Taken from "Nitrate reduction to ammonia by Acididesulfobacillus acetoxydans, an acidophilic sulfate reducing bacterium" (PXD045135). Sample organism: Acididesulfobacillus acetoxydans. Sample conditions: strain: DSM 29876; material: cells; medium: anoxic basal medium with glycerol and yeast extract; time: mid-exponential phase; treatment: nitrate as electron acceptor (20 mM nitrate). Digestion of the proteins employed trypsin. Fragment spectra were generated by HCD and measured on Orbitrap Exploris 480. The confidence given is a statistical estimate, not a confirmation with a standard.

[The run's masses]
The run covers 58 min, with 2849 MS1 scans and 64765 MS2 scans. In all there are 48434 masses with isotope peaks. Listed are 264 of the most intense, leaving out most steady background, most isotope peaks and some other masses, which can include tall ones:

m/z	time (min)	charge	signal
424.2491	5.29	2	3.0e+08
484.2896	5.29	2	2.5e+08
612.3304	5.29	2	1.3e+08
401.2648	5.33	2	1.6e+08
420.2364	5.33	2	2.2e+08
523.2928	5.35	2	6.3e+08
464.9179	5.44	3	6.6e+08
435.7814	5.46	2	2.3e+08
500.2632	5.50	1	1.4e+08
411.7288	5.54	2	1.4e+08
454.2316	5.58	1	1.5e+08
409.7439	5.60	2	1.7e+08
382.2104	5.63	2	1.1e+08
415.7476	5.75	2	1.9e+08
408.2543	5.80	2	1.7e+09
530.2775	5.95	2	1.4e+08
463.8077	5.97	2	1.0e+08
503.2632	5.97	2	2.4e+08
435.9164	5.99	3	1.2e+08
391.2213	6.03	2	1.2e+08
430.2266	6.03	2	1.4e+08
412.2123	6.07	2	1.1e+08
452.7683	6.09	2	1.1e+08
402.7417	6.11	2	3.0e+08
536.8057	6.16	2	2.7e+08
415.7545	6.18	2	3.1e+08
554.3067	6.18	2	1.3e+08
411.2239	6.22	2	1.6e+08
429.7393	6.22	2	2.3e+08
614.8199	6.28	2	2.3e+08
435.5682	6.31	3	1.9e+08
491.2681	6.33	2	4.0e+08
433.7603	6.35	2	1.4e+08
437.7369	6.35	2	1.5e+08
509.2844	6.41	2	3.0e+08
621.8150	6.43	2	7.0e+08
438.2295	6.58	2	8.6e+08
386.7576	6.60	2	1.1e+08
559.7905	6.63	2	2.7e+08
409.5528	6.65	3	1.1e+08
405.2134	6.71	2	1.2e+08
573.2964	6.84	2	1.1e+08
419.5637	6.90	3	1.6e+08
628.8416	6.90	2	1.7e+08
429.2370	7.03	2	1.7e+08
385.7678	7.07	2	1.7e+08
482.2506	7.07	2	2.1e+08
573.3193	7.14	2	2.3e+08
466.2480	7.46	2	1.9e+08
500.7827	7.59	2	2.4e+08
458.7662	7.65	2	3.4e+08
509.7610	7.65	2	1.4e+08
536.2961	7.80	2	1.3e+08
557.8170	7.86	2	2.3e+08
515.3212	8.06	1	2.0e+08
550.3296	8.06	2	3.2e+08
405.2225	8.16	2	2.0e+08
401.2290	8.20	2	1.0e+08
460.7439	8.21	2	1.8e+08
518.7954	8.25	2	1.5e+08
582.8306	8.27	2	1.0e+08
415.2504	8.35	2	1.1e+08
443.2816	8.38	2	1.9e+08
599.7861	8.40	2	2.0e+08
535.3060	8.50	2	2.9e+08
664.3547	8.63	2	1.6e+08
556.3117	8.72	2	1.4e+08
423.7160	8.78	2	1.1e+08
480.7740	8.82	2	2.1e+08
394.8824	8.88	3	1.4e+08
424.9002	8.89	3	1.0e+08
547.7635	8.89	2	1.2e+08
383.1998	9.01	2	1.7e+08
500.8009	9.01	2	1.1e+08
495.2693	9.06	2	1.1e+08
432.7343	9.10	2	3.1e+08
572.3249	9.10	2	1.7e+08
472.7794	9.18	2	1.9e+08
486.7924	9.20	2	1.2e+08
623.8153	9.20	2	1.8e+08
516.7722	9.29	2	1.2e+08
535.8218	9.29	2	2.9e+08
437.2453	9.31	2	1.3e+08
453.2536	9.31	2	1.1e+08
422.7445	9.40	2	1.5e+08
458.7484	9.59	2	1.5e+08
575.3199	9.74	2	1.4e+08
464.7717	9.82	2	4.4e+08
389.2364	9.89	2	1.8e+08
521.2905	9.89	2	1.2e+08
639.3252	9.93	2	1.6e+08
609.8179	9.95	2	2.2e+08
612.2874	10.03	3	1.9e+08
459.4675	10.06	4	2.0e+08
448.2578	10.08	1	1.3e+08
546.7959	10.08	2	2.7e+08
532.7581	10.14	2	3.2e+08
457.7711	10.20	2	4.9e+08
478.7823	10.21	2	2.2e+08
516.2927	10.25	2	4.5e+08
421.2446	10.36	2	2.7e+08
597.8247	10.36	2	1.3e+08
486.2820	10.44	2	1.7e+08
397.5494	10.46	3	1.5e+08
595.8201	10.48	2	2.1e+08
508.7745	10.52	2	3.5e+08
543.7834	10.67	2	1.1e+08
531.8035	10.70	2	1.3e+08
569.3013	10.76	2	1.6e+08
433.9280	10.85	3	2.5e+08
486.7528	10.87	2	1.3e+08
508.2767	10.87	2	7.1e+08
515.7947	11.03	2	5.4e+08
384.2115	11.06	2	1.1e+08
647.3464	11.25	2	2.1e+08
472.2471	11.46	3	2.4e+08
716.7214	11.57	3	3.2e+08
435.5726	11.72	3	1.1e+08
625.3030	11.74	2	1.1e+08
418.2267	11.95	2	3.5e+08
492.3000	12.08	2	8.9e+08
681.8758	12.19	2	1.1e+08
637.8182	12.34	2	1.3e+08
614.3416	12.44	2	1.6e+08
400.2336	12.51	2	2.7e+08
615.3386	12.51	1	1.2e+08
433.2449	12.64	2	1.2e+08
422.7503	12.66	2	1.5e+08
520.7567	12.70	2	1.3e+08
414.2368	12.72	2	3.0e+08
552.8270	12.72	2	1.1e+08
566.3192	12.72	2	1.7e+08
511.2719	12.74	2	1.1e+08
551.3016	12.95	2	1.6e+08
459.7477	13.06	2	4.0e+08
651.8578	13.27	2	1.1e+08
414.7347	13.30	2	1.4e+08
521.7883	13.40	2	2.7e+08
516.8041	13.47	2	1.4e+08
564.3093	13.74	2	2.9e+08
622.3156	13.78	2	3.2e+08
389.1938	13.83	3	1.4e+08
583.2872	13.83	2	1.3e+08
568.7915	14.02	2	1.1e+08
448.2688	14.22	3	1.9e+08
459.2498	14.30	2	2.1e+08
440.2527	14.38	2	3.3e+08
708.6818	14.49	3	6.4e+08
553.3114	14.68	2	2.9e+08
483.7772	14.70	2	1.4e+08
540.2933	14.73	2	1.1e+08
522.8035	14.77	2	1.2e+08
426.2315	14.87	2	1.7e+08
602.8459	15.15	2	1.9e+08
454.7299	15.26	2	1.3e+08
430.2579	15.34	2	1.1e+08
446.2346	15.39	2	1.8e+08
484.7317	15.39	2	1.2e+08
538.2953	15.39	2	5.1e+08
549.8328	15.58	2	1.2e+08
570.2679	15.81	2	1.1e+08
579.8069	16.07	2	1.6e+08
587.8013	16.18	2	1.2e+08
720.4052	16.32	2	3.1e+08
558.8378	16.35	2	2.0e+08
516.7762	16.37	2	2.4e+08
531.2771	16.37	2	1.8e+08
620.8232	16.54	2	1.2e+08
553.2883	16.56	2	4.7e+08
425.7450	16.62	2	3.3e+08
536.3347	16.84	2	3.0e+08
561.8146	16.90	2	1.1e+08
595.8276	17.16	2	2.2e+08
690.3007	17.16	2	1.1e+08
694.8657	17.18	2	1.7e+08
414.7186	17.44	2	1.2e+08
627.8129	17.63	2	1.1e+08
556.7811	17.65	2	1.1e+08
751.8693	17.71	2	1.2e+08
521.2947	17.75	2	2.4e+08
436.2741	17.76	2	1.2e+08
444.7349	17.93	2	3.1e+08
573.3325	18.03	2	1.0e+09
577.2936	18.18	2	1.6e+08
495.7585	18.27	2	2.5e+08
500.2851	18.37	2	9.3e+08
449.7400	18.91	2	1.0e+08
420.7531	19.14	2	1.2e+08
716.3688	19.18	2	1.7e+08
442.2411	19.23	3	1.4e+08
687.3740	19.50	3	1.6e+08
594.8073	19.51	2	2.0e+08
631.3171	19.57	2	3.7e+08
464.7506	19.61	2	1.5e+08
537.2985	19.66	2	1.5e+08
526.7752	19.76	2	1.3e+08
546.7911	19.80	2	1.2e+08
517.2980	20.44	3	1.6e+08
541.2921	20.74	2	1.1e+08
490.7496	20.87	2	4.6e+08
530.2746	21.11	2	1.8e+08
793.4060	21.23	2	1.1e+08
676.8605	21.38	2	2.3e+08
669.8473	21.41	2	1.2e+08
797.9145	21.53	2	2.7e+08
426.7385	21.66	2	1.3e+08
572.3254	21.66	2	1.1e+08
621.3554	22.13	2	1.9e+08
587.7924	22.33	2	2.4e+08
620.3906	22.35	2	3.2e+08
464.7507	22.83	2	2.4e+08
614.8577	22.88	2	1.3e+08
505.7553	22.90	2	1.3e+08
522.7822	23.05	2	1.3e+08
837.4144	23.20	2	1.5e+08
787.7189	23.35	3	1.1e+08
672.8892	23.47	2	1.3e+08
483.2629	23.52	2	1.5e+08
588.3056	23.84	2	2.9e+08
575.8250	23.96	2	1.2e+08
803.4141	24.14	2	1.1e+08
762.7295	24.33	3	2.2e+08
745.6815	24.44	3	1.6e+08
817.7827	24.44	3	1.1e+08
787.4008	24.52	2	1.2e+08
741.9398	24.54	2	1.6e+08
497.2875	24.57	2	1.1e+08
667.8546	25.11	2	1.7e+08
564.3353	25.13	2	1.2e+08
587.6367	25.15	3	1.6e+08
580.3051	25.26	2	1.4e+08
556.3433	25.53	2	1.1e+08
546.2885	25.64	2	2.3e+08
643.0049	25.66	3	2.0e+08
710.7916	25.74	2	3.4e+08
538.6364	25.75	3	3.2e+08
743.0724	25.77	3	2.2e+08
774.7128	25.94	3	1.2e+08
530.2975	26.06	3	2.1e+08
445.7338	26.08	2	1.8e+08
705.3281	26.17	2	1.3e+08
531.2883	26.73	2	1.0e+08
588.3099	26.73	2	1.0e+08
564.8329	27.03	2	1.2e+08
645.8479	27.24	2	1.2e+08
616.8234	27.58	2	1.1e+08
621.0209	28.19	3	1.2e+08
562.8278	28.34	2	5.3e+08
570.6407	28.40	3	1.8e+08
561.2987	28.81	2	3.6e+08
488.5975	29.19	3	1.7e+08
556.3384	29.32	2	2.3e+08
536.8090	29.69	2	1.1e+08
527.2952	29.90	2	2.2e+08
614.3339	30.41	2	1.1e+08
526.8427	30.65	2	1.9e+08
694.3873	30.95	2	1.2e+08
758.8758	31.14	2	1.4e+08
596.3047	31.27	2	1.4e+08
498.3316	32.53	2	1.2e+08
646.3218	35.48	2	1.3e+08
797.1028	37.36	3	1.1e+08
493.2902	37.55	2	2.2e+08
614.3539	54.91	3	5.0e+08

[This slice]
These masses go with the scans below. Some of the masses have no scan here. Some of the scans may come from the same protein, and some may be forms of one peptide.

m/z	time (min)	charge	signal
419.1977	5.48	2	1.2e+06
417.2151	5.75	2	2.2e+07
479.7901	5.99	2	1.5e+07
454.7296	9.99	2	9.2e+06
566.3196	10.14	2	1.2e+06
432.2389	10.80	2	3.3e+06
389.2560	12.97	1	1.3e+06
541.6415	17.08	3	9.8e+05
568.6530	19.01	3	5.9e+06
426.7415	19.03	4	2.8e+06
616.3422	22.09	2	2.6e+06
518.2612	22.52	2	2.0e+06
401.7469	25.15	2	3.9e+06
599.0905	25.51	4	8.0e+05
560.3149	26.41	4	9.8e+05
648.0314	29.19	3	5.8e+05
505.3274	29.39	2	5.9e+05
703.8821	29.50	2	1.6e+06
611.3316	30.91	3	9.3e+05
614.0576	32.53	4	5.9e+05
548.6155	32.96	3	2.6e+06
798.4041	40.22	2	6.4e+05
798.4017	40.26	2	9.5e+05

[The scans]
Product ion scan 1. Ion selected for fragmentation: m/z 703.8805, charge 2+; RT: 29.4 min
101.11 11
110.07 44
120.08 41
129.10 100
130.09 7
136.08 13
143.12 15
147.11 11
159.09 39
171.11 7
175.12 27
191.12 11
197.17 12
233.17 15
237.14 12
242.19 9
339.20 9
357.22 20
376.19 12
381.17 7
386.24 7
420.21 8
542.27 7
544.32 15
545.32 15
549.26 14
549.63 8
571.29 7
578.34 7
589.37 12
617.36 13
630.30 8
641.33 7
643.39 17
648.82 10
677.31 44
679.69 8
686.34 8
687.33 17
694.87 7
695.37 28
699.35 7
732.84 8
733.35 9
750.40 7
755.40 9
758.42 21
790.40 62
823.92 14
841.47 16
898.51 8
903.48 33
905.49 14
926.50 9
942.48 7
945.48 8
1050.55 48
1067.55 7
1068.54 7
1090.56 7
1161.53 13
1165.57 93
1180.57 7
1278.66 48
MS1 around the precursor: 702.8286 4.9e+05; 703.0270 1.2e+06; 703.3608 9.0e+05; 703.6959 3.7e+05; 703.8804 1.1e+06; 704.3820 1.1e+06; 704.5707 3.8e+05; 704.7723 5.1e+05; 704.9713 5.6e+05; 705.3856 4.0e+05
Peak identities:
- y1, 175.12
- y3, 420.21
- y5, 677.31
- y6, 790.40
- y7, 903.48
- y8, 1050.55
- y9, 1165.57
- y10, 1278.66
- b2, 242.19
- b3, 357.22
- b5, 617.36
- b3-H2O, 339.20
- a1, 101.11
- a5, 589.37
- p-H2O++, 694.87
- p-NH3++, 695.37
- internal LDF, 376.19
- imm(F), 120.08
Candidates, best first:
* KLDFLLQEMNR (99%)
Source protein: UPF0701 protein YloC (DEACI_0135, A0A8S0Y4B4)

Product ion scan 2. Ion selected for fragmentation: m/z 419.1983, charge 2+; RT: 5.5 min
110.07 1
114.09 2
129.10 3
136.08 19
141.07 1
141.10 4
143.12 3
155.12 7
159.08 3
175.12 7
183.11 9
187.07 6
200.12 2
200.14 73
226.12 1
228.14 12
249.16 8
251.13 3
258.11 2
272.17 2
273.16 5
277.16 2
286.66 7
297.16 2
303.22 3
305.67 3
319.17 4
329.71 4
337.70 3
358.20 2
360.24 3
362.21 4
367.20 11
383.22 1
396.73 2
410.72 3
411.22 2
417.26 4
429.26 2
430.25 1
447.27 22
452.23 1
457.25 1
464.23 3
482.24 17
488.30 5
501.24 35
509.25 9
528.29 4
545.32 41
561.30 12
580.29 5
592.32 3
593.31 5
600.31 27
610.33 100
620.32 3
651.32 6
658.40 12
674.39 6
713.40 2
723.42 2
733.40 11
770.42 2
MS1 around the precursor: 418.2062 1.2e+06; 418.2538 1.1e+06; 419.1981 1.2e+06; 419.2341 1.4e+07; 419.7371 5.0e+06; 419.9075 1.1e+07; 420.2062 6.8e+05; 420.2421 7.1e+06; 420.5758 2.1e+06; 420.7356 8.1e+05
Peak identities:
- y1, 175.12
- y4, 452.23
- y5, 509.25
- y6, 580.29
- y7, 651.32
- b2, 187.07
- b3, 258.11
- a2, 159.08
- imm(Y), 136.08
Candidates, best first:
* GEAAGGGYR (90%)
Source protein: UPF0701 protein YloC (DEACI_0135, A0A8S0Y4B4)
Apparently also in the isolation window: NIYSGRK (2+), giving b2 228.14, y2 303.22, y3 360.24, y4 447.27, y5 610.33, y6 723.42

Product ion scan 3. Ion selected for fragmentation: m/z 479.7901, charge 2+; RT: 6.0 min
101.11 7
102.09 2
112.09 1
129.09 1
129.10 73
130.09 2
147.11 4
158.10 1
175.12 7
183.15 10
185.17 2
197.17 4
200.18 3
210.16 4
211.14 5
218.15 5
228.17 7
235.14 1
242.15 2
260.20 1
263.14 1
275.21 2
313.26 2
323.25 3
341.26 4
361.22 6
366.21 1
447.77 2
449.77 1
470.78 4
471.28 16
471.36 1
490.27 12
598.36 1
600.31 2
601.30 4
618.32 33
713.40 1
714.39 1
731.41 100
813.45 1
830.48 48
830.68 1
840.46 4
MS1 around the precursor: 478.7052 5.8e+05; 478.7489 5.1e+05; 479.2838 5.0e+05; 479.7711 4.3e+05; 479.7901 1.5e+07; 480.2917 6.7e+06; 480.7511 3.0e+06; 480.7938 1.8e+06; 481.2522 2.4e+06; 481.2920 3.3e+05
Peak identities:
- y1, 175.12
- y3, 361.22
- y4, 490.27
- y5, 618.32
- y6, 731.41
- y6++, 366.21
- y7, 830.48
- b2, 228.17
- b3, 341.26
- b5, 598.36
- y1-NH3, 158.10
- y5-H2O, 600.31
- y5-NH3, 601.30
- y6-H2O, 713.40
- y6-NH3, 714.39
- y7-NH3, 813.45
- b2-H2O, 210.16
- b2-NH3, 211.14
- b3-H2O, 323.25
- a1, 101.11
- a2, 200.18
- a3, 313.26
- p-NH3++, 471.28
- internal IQ, 242.15
- imm(R-NH3), 112.09
Candidates, best first:
* KVIQESVR (99%)
Source protein: UPF0701 protein YloC (DEACI_0135, A0A8S0Y4B4)

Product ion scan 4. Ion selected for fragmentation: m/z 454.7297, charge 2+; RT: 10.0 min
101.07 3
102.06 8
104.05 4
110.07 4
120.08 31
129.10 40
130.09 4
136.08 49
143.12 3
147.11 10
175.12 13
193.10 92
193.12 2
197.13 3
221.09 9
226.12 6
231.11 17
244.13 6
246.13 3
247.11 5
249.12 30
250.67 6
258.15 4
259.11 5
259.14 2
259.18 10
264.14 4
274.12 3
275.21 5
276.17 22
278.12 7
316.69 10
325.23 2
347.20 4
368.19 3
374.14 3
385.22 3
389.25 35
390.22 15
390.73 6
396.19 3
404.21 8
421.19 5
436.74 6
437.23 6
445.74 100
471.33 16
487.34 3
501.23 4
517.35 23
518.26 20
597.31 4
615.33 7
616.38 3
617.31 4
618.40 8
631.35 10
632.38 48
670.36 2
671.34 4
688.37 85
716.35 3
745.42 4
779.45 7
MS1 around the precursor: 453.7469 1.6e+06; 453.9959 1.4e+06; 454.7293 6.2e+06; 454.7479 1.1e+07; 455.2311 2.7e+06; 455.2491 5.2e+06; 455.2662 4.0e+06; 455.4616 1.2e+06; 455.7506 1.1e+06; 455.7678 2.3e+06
Peak identities:
- y1, 147.11
- y3, 347.20
- y4, 404.21
- y5, 518.26
- y6, 631.35
- y7, 688.37
- b2, 221.09
- b3, 278.12
- y1-H2O, 129.10
- y1-NH3, 130.09
- y2-H2O, 258.15
- y5-NH3, 501.23
- y7-H2O, 670.36
- y7-NH3, 671.34
- a2, 193.10
- imm(E), 102.06
- imm(Y), 136.08
Candidates, best first:
* GYGLNGAEK (99%)
Source protein: Uncharacterized protein conserved in bacteria (DUF2179) (DEACI_4152, A0A8S0WAC4)

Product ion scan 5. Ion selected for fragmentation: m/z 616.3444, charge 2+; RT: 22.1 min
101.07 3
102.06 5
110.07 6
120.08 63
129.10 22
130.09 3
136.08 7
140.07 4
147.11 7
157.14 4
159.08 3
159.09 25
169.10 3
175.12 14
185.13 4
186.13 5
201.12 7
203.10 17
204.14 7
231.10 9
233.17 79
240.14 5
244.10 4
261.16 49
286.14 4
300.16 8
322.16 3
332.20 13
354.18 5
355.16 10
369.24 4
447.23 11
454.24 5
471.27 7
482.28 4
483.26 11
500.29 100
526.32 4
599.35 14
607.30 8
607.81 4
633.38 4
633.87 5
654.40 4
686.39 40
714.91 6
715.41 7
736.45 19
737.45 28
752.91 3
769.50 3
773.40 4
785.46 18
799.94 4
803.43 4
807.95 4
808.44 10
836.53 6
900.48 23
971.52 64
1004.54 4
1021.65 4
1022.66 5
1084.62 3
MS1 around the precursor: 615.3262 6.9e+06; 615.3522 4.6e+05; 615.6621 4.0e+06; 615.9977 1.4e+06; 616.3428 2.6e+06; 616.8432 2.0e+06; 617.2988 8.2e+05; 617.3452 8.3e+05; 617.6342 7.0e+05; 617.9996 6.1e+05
Peak identities:
- y1, 147.11
- y5, 500.29
- y6, 599.35
- y7, 686.39
- y8, 785.46
- b2, 261.16
- b3, 332.20
- b4, 447.23
- b9, 900.48
- b10, 971.52
- y1-H2O, 129.10
- y1-NH3, 130.09
- y5-NH3, 483.26
- a2, 233.17
- internal LA-CO, 157.14
- internal PA, 169.10
- internal LA, 185.13
- internal PAA, 240.14
- internal LAD, 300.16
- internal PAAN, 354.18
- imm(F), 120.08
Candidates, best first:
* FLADVSVPAANK (99%)
Source protein: ParE toxin of type II toxin-antitoxin system, parDE (DEACI_1998, A0A8S0X665)

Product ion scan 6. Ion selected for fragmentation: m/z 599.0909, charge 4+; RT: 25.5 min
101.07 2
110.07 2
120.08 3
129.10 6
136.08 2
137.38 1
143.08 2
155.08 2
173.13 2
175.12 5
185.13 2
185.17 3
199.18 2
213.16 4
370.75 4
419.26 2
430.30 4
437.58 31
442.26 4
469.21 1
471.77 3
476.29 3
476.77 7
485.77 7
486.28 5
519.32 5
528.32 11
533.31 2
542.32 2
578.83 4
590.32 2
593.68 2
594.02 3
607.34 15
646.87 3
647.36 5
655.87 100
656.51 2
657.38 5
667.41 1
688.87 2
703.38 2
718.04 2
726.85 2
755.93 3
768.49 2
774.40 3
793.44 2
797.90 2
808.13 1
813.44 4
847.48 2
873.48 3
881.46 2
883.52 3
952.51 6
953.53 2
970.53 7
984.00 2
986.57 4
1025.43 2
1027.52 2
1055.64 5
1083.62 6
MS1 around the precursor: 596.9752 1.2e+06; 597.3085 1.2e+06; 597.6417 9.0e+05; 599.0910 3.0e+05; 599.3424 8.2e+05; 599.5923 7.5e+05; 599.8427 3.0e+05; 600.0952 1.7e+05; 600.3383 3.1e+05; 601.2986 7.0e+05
Peak identities:
- y1, 175.12
- y3, 430.30
- y8++, 486.28
- y11++, 578.83
- y12++, 607.34
- y13++, 655.87
- y13+++, 437.58
- y15++, 755.93
- y16++, 813.44
- b8, 883.52
- b8++, 442.26
- b9, 970.53
- b9++, 485.77
- b10, 1083.62
- b10++, 542.32
- y13-H2O++, 646.87
- y13-NH3++, 647.36
- b9-H2O, 952.51
- b9-NH3, 953.53
- b9-H2O++, 476.77
- b10-H2O++, 533.31
- b15-NH3++, 703.38
- internal PG, 155.08
- internal LA, 185.13
- internal PGGGAE, 469.21
Candidates, best first:
* RLKEAGLDSIPGGGAEILADRVR (90%)
Source protein: Cyclic dehypoxanthine futalosine synthase (mqnC, A0A8S0VXA0)

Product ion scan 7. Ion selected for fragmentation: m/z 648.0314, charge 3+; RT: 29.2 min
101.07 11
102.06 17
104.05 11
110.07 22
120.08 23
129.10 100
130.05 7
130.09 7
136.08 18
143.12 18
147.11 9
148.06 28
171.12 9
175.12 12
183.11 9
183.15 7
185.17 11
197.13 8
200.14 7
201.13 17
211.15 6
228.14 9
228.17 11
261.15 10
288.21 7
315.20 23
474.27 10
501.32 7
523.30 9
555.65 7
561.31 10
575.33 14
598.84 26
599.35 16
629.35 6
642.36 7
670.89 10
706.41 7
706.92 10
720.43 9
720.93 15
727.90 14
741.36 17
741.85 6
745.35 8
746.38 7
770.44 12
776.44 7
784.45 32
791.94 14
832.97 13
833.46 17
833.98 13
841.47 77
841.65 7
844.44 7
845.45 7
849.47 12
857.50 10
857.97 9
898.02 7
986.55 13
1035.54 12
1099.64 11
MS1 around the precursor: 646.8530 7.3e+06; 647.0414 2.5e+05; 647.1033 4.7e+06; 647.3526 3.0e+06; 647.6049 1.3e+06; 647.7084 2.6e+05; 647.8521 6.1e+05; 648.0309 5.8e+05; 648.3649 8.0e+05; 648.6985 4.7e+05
Peak identities:
- y1, 148.06
- y2, 261.15
- y14++, 857.97
- b2, 228.17
- b3, 315.20
- b11++, 670.89
- b12++, 720.43
- b13++, 784.45
- b14++, 841.47
- b15++, 898.02
- y1-H2O, 130.05
- b2-NH3, 211.15
- b14-NH3++, 832.97
- p-NH3+++, 642.36
- imm(Q), 101.07
- imm(E), 102.06
- b12++ iso1, 720.93
- b14-NH3++ iso1, 833.46
Candidates, best first:
* VKSELEKIREQVQNIE (90%)
Source protein: UPF0701 protein YloC (DEACI_0135, A0A8S0Y4B4)

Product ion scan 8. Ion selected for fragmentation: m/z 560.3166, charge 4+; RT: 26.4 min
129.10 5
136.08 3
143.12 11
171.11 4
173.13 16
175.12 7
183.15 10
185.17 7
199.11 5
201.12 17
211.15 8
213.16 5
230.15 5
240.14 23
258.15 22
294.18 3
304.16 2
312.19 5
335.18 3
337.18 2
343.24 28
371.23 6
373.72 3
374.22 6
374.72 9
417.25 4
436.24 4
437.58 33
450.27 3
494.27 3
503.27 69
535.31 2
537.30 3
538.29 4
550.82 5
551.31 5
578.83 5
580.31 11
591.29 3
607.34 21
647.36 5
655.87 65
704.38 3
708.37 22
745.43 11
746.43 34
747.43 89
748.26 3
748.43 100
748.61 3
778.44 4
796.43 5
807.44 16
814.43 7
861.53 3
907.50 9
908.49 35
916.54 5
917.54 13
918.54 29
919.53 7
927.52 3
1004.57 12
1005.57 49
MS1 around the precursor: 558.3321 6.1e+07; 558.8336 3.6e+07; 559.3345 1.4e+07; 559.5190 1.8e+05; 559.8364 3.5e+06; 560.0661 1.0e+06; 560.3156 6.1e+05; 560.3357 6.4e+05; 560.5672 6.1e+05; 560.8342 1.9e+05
Peak identities:
- y1, 175.12
- y11++, 578.83
- y12++, 607.34
- y13++, 655.87
- y13+++, 437.58
- b3, 371.23
- b8, 814.43
- b9, 927.52
- y13-NH3++, 647.36
- b8-H2O, 796.43
- a3, 343.24
Candidates, best first:
* LKEAGLDSIPGGGAEILADRVR with an M+1 precursor (90%)
Source protein: Cyclic dehypoxanthine futalosine synthase (mqnC, A0A8S0VXA0)

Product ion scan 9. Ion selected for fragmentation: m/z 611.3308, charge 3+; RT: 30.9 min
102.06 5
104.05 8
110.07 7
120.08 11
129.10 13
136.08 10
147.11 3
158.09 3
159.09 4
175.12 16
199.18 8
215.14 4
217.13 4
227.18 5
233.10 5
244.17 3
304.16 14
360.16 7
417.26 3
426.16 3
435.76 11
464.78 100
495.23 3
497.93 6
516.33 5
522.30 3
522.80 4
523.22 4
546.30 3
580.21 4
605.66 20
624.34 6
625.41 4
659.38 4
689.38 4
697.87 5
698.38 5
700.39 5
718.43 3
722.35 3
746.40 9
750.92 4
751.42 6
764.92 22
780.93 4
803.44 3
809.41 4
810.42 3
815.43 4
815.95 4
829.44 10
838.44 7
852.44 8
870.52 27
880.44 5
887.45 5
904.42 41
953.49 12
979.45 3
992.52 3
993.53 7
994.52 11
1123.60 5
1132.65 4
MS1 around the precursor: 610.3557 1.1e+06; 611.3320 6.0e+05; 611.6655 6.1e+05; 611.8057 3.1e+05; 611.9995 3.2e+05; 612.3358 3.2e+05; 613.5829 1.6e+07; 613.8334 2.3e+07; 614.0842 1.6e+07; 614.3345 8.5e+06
Peak identities:
- y1, 175.12
- y2, 304.16
- y4, 546.30
- y5, 659.38
- y7++, 464.78
- y8++, 522.30
- y14++, 838.44
- b8, 904.42
- b12++, 700.39
- b13++, 764.92
- b14++, 829.44
- y1-NH3, 158.09
- p-NH3+++, 605.66
- internal LI-CO, 199.18
- internal LI, 227.18
- imm(E), 102.06
- imm(F), 120.08
- y8++ iso1, 522.80
Candidates, best first:
* RFEGIGEDLRLIEER (99%)
Source protein: UPF0701 protein YloC (DEACI_0135, A0A8S0Y4B4)
Apparently also in the isolation window: MEGFDLGNSPFDYVPEKVGGKR (4+), giving y5 516.33, b5 580.21, y8 870.52, y10 1132.65

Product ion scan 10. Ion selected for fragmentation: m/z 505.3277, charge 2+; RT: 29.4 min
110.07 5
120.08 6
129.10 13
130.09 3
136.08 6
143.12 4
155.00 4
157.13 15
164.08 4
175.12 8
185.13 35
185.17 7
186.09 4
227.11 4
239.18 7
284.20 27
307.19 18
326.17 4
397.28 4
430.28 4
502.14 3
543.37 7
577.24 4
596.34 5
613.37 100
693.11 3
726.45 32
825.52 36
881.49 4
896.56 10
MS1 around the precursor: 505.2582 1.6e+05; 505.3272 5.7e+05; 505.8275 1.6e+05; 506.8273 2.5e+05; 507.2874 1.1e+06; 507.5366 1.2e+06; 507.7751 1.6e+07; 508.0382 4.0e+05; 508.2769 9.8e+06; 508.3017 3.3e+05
Peak identities:
- y1, 175.12
- y5, 613.37
- y5++, 307.19
- y6, 726.45
- y7, 825.52
- y8, 896.56
- b2, 185.13
- b3, 284.20
- b4, 397.28
- a2, 157.13
- internal PE, 227.11
- internal PEV, 326.17
Candidates, best first:
* LAVLPEVLR (99%)
Source protein: UPF0701 protein YloC (DEACI_0135, A0A8S0Y4B4)

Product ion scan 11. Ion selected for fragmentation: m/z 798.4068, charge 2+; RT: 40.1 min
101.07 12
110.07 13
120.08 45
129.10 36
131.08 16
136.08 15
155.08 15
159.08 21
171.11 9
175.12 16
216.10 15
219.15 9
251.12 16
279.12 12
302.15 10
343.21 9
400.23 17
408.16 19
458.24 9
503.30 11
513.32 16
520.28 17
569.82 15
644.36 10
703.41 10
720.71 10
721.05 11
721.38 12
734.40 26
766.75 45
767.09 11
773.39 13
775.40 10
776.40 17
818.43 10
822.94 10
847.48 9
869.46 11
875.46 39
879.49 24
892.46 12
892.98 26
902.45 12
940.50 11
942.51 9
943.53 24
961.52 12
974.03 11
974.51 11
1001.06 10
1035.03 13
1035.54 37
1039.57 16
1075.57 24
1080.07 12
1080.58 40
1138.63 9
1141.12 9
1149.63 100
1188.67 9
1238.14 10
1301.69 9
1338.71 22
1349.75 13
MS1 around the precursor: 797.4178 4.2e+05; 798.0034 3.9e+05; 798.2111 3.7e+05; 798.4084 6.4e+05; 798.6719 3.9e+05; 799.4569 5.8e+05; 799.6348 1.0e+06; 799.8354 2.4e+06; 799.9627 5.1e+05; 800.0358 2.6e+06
Peak identities:
- y1, 175.12
- y6, 734.40
- y7, 847.48
- y8, 961.52
- y9, 1075.57
- y10, 1188.67
- b2, 279.12
- b3, 408.16
- a2, 251.12
- imm(F), 120.08
Candidates, best first:
* MFELNNITEMVVR (99%)
Source protein: Late competence development protein ComFB (DEACI_1335, A0A8S0W2U2)

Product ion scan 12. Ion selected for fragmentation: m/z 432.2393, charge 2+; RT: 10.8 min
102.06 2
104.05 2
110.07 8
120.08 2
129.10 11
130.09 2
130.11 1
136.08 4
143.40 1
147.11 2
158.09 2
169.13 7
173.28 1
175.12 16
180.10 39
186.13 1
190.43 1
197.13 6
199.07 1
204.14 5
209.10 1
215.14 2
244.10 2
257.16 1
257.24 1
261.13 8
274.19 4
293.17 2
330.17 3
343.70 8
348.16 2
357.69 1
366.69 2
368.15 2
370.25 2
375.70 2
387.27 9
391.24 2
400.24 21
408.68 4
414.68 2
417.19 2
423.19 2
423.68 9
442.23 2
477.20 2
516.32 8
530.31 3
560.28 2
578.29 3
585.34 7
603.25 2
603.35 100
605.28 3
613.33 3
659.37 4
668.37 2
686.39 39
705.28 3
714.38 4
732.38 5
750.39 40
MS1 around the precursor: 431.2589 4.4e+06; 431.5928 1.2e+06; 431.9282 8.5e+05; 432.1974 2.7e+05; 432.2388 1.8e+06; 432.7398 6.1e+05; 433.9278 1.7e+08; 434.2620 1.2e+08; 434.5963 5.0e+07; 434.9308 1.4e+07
Peak identities:
- y1, 175.12
- y2, 274.19
- y3, 387.27
- y4, 516.32
- y5, 603.35
- y6, 750.39
- y6++, 375.70
- b2, 261.13
- b3, 348.16
- b4, 477.20
- y1-NH3, 158.09
- y2-NH3, 257.16
- y3-NH3, 370.25
- y5-H2O, 585.34
- y5-H2O++, 293.17
- y6-CH4SO, 686.39
- y6-H2O, 732.38
- y6-CH4SO++, 343.70
- y6-H2O++, 366.69
- b2-CH4SO, 197.13
- p-CH4SO++, 400.24
- internal SEL, 330.17
- imm(E), 102.06
- imm(M), 104.05
Candidates, best first:
* IM[+15.9949]SELVR (99%)
Source protein: Late competence development protein ComFB (DEACI_1335, A0A8S0W2U2)

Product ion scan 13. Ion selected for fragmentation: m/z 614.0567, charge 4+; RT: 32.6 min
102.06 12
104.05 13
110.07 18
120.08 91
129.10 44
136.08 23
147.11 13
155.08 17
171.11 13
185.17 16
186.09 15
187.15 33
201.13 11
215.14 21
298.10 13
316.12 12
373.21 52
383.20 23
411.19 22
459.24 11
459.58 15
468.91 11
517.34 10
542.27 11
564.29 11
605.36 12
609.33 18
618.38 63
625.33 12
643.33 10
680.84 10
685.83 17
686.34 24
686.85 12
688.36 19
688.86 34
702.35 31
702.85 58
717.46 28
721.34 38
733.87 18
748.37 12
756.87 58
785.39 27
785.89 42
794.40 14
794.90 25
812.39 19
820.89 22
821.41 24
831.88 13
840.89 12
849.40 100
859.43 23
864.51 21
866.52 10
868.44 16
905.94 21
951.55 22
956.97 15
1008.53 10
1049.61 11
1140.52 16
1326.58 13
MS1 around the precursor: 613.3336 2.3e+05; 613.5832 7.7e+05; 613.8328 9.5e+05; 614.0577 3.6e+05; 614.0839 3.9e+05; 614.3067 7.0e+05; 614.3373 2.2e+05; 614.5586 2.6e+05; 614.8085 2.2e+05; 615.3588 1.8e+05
Peak identities:
- y1, 147.11
- y3, 373.21
- y12++, 721.34
- y13++, 756.87
- y14++, 820.89
- y15++, 849.40
- y16++, 905.94
- b3, 316.12
- b6, 643.33
- y1-H2O, 129.10
- y15-NH3++, 840.89
- b3-H2O, 298.10
- b4-H2O, 411.19
- a1, 102.06
- imm(M), 104.05
- imm(H), 110.07
Candidates, best first:
* EADLLTLGQAADTVREEMHPEK (90%)
Source protein: Cyclic dehypoxanthine futalosine synthase (mqnC, A0A8S0VXA0)

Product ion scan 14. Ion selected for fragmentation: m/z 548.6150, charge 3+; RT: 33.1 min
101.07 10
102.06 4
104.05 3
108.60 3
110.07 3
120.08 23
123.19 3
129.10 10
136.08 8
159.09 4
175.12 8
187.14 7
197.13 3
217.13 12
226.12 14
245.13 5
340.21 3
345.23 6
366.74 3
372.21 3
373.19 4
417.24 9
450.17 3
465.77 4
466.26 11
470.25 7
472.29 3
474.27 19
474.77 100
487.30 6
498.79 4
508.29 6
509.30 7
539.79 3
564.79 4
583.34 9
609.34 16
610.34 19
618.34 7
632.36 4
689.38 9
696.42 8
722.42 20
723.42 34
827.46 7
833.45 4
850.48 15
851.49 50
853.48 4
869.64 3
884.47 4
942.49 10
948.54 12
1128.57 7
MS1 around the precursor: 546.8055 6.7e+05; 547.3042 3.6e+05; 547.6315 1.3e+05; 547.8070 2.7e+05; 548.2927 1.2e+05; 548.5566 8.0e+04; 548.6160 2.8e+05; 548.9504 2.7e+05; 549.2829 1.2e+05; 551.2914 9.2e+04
Peak identities:
- y1, 175.12
- y4, 470.25
- y5, 583.34
- y6, 696.42
- y7, 827.46
- y8, 942.49
- y9, 1128.57
- y9++, 564.79
- b2-H2O, 197.13
- a2, 187.14
- imm(E), 102.06
- imm(M), 104.05
- imm(H), 110.07
- imm(W), 159.09
Candidates, best first:
* ITETAWDMLISHAR (90%)
Source protein: ParE toxin of type II toxin-antitoxin system, parDE (DEACI_1998, A0A8S0X665)

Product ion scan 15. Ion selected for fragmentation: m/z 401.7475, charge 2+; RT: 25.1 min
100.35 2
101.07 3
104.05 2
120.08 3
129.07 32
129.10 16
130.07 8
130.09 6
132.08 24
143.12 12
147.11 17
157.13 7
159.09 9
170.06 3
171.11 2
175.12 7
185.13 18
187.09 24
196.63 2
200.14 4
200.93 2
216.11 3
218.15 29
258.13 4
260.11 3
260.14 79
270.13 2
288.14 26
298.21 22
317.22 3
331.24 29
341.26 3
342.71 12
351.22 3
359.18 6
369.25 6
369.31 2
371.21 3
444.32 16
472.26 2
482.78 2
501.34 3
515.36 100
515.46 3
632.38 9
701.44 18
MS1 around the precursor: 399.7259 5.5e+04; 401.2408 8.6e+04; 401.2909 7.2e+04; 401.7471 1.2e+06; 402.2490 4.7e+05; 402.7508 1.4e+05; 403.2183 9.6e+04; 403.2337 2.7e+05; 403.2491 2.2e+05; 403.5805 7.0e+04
Peak identities:
- y1, 147.11
- y2, 218.15
- y3, 331.24
- y4, 444.32
- y5, 515.36
- y6, 701.44
- y6++, 351.22
- b2, 288.14
- b3, 359.18
- b4, 472.26
- y1-H2O, 129.10
- y1-NH3, 130.09
- y2-H2O, 200.14
- y6-NH3++, 342.71
- a2, 260.14
- internal AI-CO, 157.13
- internal AI, 185.13
- internal WA, 258.13
- internal AIL, 298.21
- internal AILA, 369.25
- internal WAI, 371.21
- imm(W), 159.09
Candidates, best first:
* TWAILAK (99%)
Source protein: Cyclic dehypoxanthine futalosine synthase (mqnC, A0A8S0VXA0)

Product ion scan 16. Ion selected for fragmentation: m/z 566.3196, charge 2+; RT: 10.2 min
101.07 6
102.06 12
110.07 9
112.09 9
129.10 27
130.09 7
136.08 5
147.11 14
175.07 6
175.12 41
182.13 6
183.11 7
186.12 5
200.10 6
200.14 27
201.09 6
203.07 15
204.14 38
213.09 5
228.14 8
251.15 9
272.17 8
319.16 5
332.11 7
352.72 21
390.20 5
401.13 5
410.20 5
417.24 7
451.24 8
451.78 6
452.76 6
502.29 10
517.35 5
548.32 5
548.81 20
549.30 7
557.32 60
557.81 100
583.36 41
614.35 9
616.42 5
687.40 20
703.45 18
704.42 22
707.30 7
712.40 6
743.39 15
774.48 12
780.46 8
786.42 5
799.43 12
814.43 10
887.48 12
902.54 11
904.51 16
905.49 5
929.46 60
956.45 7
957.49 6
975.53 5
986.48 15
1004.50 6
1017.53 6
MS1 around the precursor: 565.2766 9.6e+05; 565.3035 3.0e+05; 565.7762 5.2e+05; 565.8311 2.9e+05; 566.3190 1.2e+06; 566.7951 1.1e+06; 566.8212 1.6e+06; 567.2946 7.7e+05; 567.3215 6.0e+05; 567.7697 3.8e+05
Peak identities: no assignments
Candidates, best first: none found
Several fragments fit a peptide of similar m/z: GRVLGMEADGK (2+), giving y1 147.11, y2 204.14, y3 319.16, y4 390.20, y7 707.30, b7 743.39, b8 814.43, b10 986.48

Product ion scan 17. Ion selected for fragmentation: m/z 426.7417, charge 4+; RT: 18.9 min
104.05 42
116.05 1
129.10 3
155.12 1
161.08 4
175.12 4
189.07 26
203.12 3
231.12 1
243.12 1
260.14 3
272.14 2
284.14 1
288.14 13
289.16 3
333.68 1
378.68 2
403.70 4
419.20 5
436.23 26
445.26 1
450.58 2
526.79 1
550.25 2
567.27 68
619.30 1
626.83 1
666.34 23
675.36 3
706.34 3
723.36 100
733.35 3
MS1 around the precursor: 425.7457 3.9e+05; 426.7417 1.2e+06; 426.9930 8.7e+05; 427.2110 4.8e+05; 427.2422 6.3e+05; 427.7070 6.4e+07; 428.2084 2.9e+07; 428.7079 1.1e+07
Peak identities:
- y1, 175.12
- y7++, 445.26
- y8++, 526.79
- y10++, 626.83
- y11++, 675.36
- y11+++, 450.58
Candidates, best first:
* AGILPAEYSEKLKER (90%)
Source protein: UPF0701 protein YloC (DEACI_0135, A0A8S0Y4B4)
Apparently also in the isolation window: MGVMFNR (2+), giving b2 189.07, b3 288.14, y2 289.16, y3 436.23, y4 567.27, y5 666.34, y6 723.36

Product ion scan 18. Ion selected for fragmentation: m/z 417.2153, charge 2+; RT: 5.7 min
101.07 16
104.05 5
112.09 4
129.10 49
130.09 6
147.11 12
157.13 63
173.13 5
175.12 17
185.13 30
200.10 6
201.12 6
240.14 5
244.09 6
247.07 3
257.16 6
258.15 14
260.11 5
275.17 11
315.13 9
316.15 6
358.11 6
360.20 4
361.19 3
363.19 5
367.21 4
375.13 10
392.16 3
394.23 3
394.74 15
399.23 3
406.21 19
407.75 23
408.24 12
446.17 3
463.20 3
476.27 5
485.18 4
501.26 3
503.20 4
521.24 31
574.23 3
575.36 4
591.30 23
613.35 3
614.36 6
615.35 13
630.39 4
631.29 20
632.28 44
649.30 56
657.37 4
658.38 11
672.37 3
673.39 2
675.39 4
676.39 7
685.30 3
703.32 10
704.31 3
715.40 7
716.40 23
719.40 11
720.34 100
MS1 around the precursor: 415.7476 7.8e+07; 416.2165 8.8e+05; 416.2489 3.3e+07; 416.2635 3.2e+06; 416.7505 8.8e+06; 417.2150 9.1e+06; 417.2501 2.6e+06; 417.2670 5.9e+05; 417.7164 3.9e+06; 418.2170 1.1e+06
Peak identities:
- y1, 147.11
- y2, 275.17
- y3, 406.21
- y4, 521.24
- y5, 649.30
- y6, 720.34
- b2, 185.13
- y1-H2O, 129.10
- y1-NH3, 130.09
- y2-H2O, 257.16
- y2-NH3, 258.15
- y5-H2O, 631.29
- y5-NH3, 632.28
- y5-H2O++, 316.15
- y6-NH3, 703.32
- a2, 157.13
- internal AQ, 200.10
- internal QD, 244.09
- internal DM, 247.07
- internal MQ, 260.11
- internal AQD, 315.13
- internal QDM, 375.13
- internal AQDM, 446.17
- imm(Q), 101.07
- imm(M), 104.05
Candidates, best first:
* LAQDMQK (99%)
Source protein: UPF0701 protein YloC (DEACI_0135, A0A8S0Y4B4)

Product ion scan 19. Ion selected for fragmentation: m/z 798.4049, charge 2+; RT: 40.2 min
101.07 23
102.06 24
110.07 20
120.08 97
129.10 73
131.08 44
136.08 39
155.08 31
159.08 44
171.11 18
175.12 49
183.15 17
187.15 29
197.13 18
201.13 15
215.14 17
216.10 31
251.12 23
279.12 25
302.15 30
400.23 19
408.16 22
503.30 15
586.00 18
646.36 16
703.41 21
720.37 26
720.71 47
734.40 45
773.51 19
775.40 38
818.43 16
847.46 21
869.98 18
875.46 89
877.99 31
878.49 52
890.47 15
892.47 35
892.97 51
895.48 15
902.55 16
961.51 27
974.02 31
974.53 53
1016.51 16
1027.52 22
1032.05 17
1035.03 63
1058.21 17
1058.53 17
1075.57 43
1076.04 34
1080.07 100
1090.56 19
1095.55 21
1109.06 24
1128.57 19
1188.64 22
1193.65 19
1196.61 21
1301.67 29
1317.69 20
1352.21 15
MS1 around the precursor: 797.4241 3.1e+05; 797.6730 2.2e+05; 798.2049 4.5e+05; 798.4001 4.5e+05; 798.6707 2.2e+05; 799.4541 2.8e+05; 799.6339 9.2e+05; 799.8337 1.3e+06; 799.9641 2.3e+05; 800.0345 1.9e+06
The same precursor as scan 11 and at about the same time. Recurring here: that scan's b2, b3, y1, y6, y7, y8, y9 and y10.
Peak identities:
- y1, 175.12
- y6, 734.40
- y7, 847.46
- y8, 961.51
- y9, 1075.57
- y10, 1188.64
- y11, 1317.69
- b2, 279.12
- b3, 408.16
- y9-NH3, 1058.53
- a2, 251.12
- imm(E), 102.06
- imm(F), 120.08
Candidates, best first:
* MFELNNITEMVVR (99%)
Source protein: Late competence development protein ComFB (DEACI_1335, A0A8S0W2U2)
Apparently also in the isolation window: AVILAHYYQRPEVQDVADFVGDSLQLSR (4+), giving b2 171.11, y4 503.30, y6 703.41, y7 818.43, y8 875.46, y9 974.53

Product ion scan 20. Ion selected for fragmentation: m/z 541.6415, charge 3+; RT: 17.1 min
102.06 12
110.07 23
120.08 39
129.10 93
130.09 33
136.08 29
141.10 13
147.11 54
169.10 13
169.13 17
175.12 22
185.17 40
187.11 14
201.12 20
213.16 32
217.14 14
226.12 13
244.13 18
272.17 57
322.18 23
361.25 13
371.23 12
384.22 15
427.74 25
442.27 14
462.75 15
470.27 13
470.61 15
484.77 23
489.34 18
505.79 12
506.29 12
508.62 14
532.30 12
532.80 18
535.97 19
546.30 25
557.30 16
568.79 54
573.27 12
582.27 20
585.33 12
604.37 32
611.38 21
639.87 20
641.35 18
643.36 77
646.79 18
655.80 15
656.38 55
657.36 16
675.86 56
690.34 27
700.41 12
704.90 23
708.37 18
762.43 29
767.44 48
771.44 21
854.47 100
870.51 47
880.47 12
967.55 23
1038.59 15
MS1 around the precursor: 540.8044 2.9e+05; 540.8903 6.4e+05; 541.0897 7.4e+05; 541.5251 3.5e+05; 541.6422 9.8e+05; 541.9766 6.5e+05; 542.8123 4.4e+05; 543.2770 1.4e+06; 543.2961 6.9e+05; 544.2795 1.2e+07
Peak identities:
- y1, 147.11
- y3, 361.25
- y4, 489.34
- y5, 604.37
- y6, 767.44
- y6++, 384.22
- y7, 854.47
- y7++, 427.74
- y8, 967.55
- y9, 1038.59
- y12++, 704.90
- y12+++, 470.27
- y13++, 762.43
- y13+++, 508.62
- b5, 585.33
- b6, 656.38
- y1-H2O, 129.10
- y1-NH3, 130.09
- a2, 187.11
- p-NH3+++, 535.97
- internal KEL, 371.23
- internal KELA, 442.27
- imm(E), 102.06
- imm(Y), 136.08
- y12+++ iso1, 470.61
Candidates, best first:
* VDKELALSYDKTLK (99%)
Source protein: UPF0701 protein YloC (DEACI_0135, A0A8S0Y4B4)

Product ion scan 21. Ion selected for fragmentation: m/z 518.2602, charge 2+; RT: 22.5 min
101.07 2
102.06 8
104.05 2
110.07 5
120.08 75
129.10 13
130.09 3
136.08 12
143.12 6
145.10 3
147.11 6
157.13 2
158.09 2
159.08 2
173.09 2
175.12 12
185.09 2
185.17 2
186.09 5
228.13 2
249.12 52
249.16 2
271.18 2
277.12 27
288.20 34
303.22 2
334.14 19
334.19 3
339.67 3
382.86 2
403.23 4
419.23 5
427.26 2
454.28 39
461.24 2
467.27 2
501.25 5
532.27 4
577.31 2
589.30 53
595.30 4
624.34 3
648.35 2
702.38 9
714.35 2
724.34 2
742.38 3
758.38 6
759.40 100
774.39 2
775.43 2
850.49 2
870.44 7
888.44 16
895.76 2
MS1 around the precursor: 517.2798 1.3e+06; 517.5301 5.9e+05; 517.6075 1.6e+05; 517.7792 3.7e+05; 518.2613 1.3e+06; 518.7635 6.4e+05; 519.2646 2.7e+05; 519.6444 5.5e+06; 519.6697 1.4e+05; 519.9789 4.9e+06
Peak identities:
- y1, 175.12
- y2, 288.20
- y3, 403.23
- y4, 532.27
- y5, 589.30
- y6, 702.38
- y7, 759.40
- y8, 888.44
- b2, 277.12
- b3, 334.14
- y1-NH3, 158.09
- y2-NH3, 271.18
- y7-NH3, 742.38
- y8-H2O, 870.44
- a2, 249.12
- internal GIG, 228.13
- imm(E), 102.06
- imm(F), 120.08
Candidates, best first:
* FEGIGEDLR (99%)
Source protein: UPF0701 protein YloC (DEACI_0135, A0A8S0Y4B4)

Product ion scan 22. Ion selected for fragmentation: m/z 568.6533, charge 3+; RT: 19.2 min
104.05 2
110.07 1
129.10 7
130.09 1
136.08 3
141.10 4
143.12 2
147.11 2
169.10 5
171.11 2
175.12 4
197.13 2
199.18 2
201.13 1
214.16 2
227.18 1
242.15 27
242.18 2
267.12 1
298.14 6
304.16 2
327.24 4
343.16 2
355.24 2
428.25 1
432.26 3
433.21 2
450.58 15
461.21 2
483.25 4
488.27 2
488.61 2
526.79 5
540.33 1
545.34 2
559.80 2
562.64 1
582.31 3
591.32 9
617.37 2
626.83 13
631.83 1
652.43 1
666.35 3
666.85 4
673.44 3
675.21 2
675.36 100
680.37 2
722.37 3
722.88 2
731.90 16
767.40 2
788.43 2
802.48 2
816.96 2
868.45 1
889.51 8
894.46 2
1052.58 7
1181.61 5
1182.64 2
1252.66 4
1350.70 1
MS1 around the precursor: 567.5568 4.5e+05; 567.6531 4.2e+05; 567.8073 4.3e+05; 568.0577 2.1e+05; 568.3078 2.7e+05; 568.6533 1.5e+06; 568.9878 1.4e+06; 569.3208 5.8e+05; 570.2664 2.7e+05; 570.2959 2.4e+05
The same neutral mass as scan 17, at another charge and at about the same time. The peaks in common include scan 17's y1, y8++, y10++ and y11++.
Peak identities:
- y1, 175.12
- y2, 304.16
- y3, 432.26
- y4, 545.34
- y5, 673.44
- y6, 802.48
- y7, 889.51
- y8, 1052.58
- y8++, 526.79
- y9++, 591.32
- y10, 1252.66
- y10++, 626.83
- y11++, 675.36
- y12++, 731.90
- y12+++, 488.27
- y14++, 816.96
- b3, 242.15
- b4, 355.24
- y9-H2O++, 582.31
- y11-H2O++, 666.35
- a3, 214.16
- a4, 327.24
- p-H2O+++, 562.64
- internal PA-CO, 141.10
- internal GI-CO, 143.12
- internal PA, 169.10
- internal GI, 171.11
- internal IL-CO, 199.18
- internal IL, 227.18
- internal PAE, 298.14
- internal PAEY, 461.21
- imm(Y), 136.08
- y12+++ iso1, 488.61
- y11-H2O++ iso1, 666.85
Candidates, best first:
* AGILPAEYSEKLKER (99%)
Source protein: UPF0701 protein YloC (DEACI_0135, A0A8S0Y4B4)

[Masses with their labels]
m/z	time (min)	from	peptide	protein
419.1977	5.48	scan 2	GEAAGGGYR	UPF0701 protein YloC (A0A8S0Y4B4)
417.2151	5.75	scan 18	LAQDMQK	UPF0701 protein YloC (A0A8S0Y4B4)
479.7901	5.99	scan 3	KVIQESVR	UPF0701 protein YloC (A0A8S0Y4B4)
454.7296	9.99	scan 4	GYGLNGAEK	Uncharacterized protein conserved in bacteria (DUF2179) (A0A8S0WAC4)
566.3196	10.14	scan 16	unassigned	-
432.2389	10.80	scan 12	IM[+15.9949]SELVR	Late competence development protein ComFB (A0A8S0W2U2)
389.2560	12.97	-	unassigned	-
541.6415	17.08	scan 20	VDKELALSYDKTLK	UPF0701 protein YloC (A0A8S0Y4B4)
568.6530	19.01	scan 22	AGILPAEYSEKLKER	UPF0701 protein YloC (A0A8S0Y4B4)
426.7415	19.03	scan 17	AGILPAEYSEKLKER	UPF0701 protein YloC (A0A8S0Y4B4)
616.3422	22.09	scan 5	FLADVSVPAANK	ParE toxin of type II toxin-antitoxin system, parDE (A0A8S0X665)
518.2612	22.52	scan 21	FEGIGEDLR	UPF0701 protein YloC (A0A8S0Y4B4)
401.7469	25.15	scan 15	TWAILAK	mqnC
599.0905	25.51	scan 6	RLKEAGLDSIPGGGAEILADRVR	mqnC
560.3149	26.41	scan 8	LKEAGLDSIPGGGAEILADRVR with an M+1 precursor	mqnC
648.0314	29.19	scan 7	VKSELEKIREQVQNIE	UPF0701 protein YloC (A0A8S0Y4B4)
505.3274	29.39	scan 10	LAVLPEVLR	UPF0701 protein YloC (A0A8S0Y4B4)
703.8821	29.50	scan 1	KLDFLLQEMNR	UPF0701 protein YloC (A0A8S0Y4B4)
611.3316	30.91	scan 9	RFEGIGEDLRLIEER	UPF0701 protein YloC (A0A8S0Y4B4)
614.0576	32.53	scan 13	EADLLTLGQAADTVREEMHPEK	mqnC
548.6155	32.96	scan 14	ITETAWDMLISHAR	ParE toxin of type II toxin-antitoxin system, parDE (A0A8S0X665)
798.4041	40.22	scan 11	MFELNNITEMVVR	Late competence development protein ComFB (A0A8S0W2U2)
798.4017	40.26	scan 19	MFELNNITEMVVR	Late competence development protein ComFB (A0A8S0W2U2)

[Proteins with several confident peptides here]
- Scans 1, 2, 3, 7, 9, 10, 17, 18, 20, 21 and 22: 10 peptides of UPF0701 protein YloC (DEACI_0135, A0A8S0Y4B4). These scans cover residues 11-19, 51-58, 80-93, 110-118, 155-191, 246-256 and 277-292 of its 292 residues.
- Scans 5 and 14: 2 peptides of ParE toxin of type II toxin-antitoxin system, parDE (DEACI_1998, A0A8S0X665). These scans cover residues 12-37 of its 105 residues.
- Scans 6, 8, 13 and 15: 4 peptides of Cyclic dehypoxanthine futalosine synthase (mqnC, A0A8S0VXA0). These scans cover residues 5-11, 29-50 and 162-184 of its 360 residues.
- Scans 11, 12 and 19: 2 peptides of Late competence development protein ComFB (DEACI_1335, A0A8S0W2U2). These scans cover residues 1-13 and 71-77 of its 96 residues.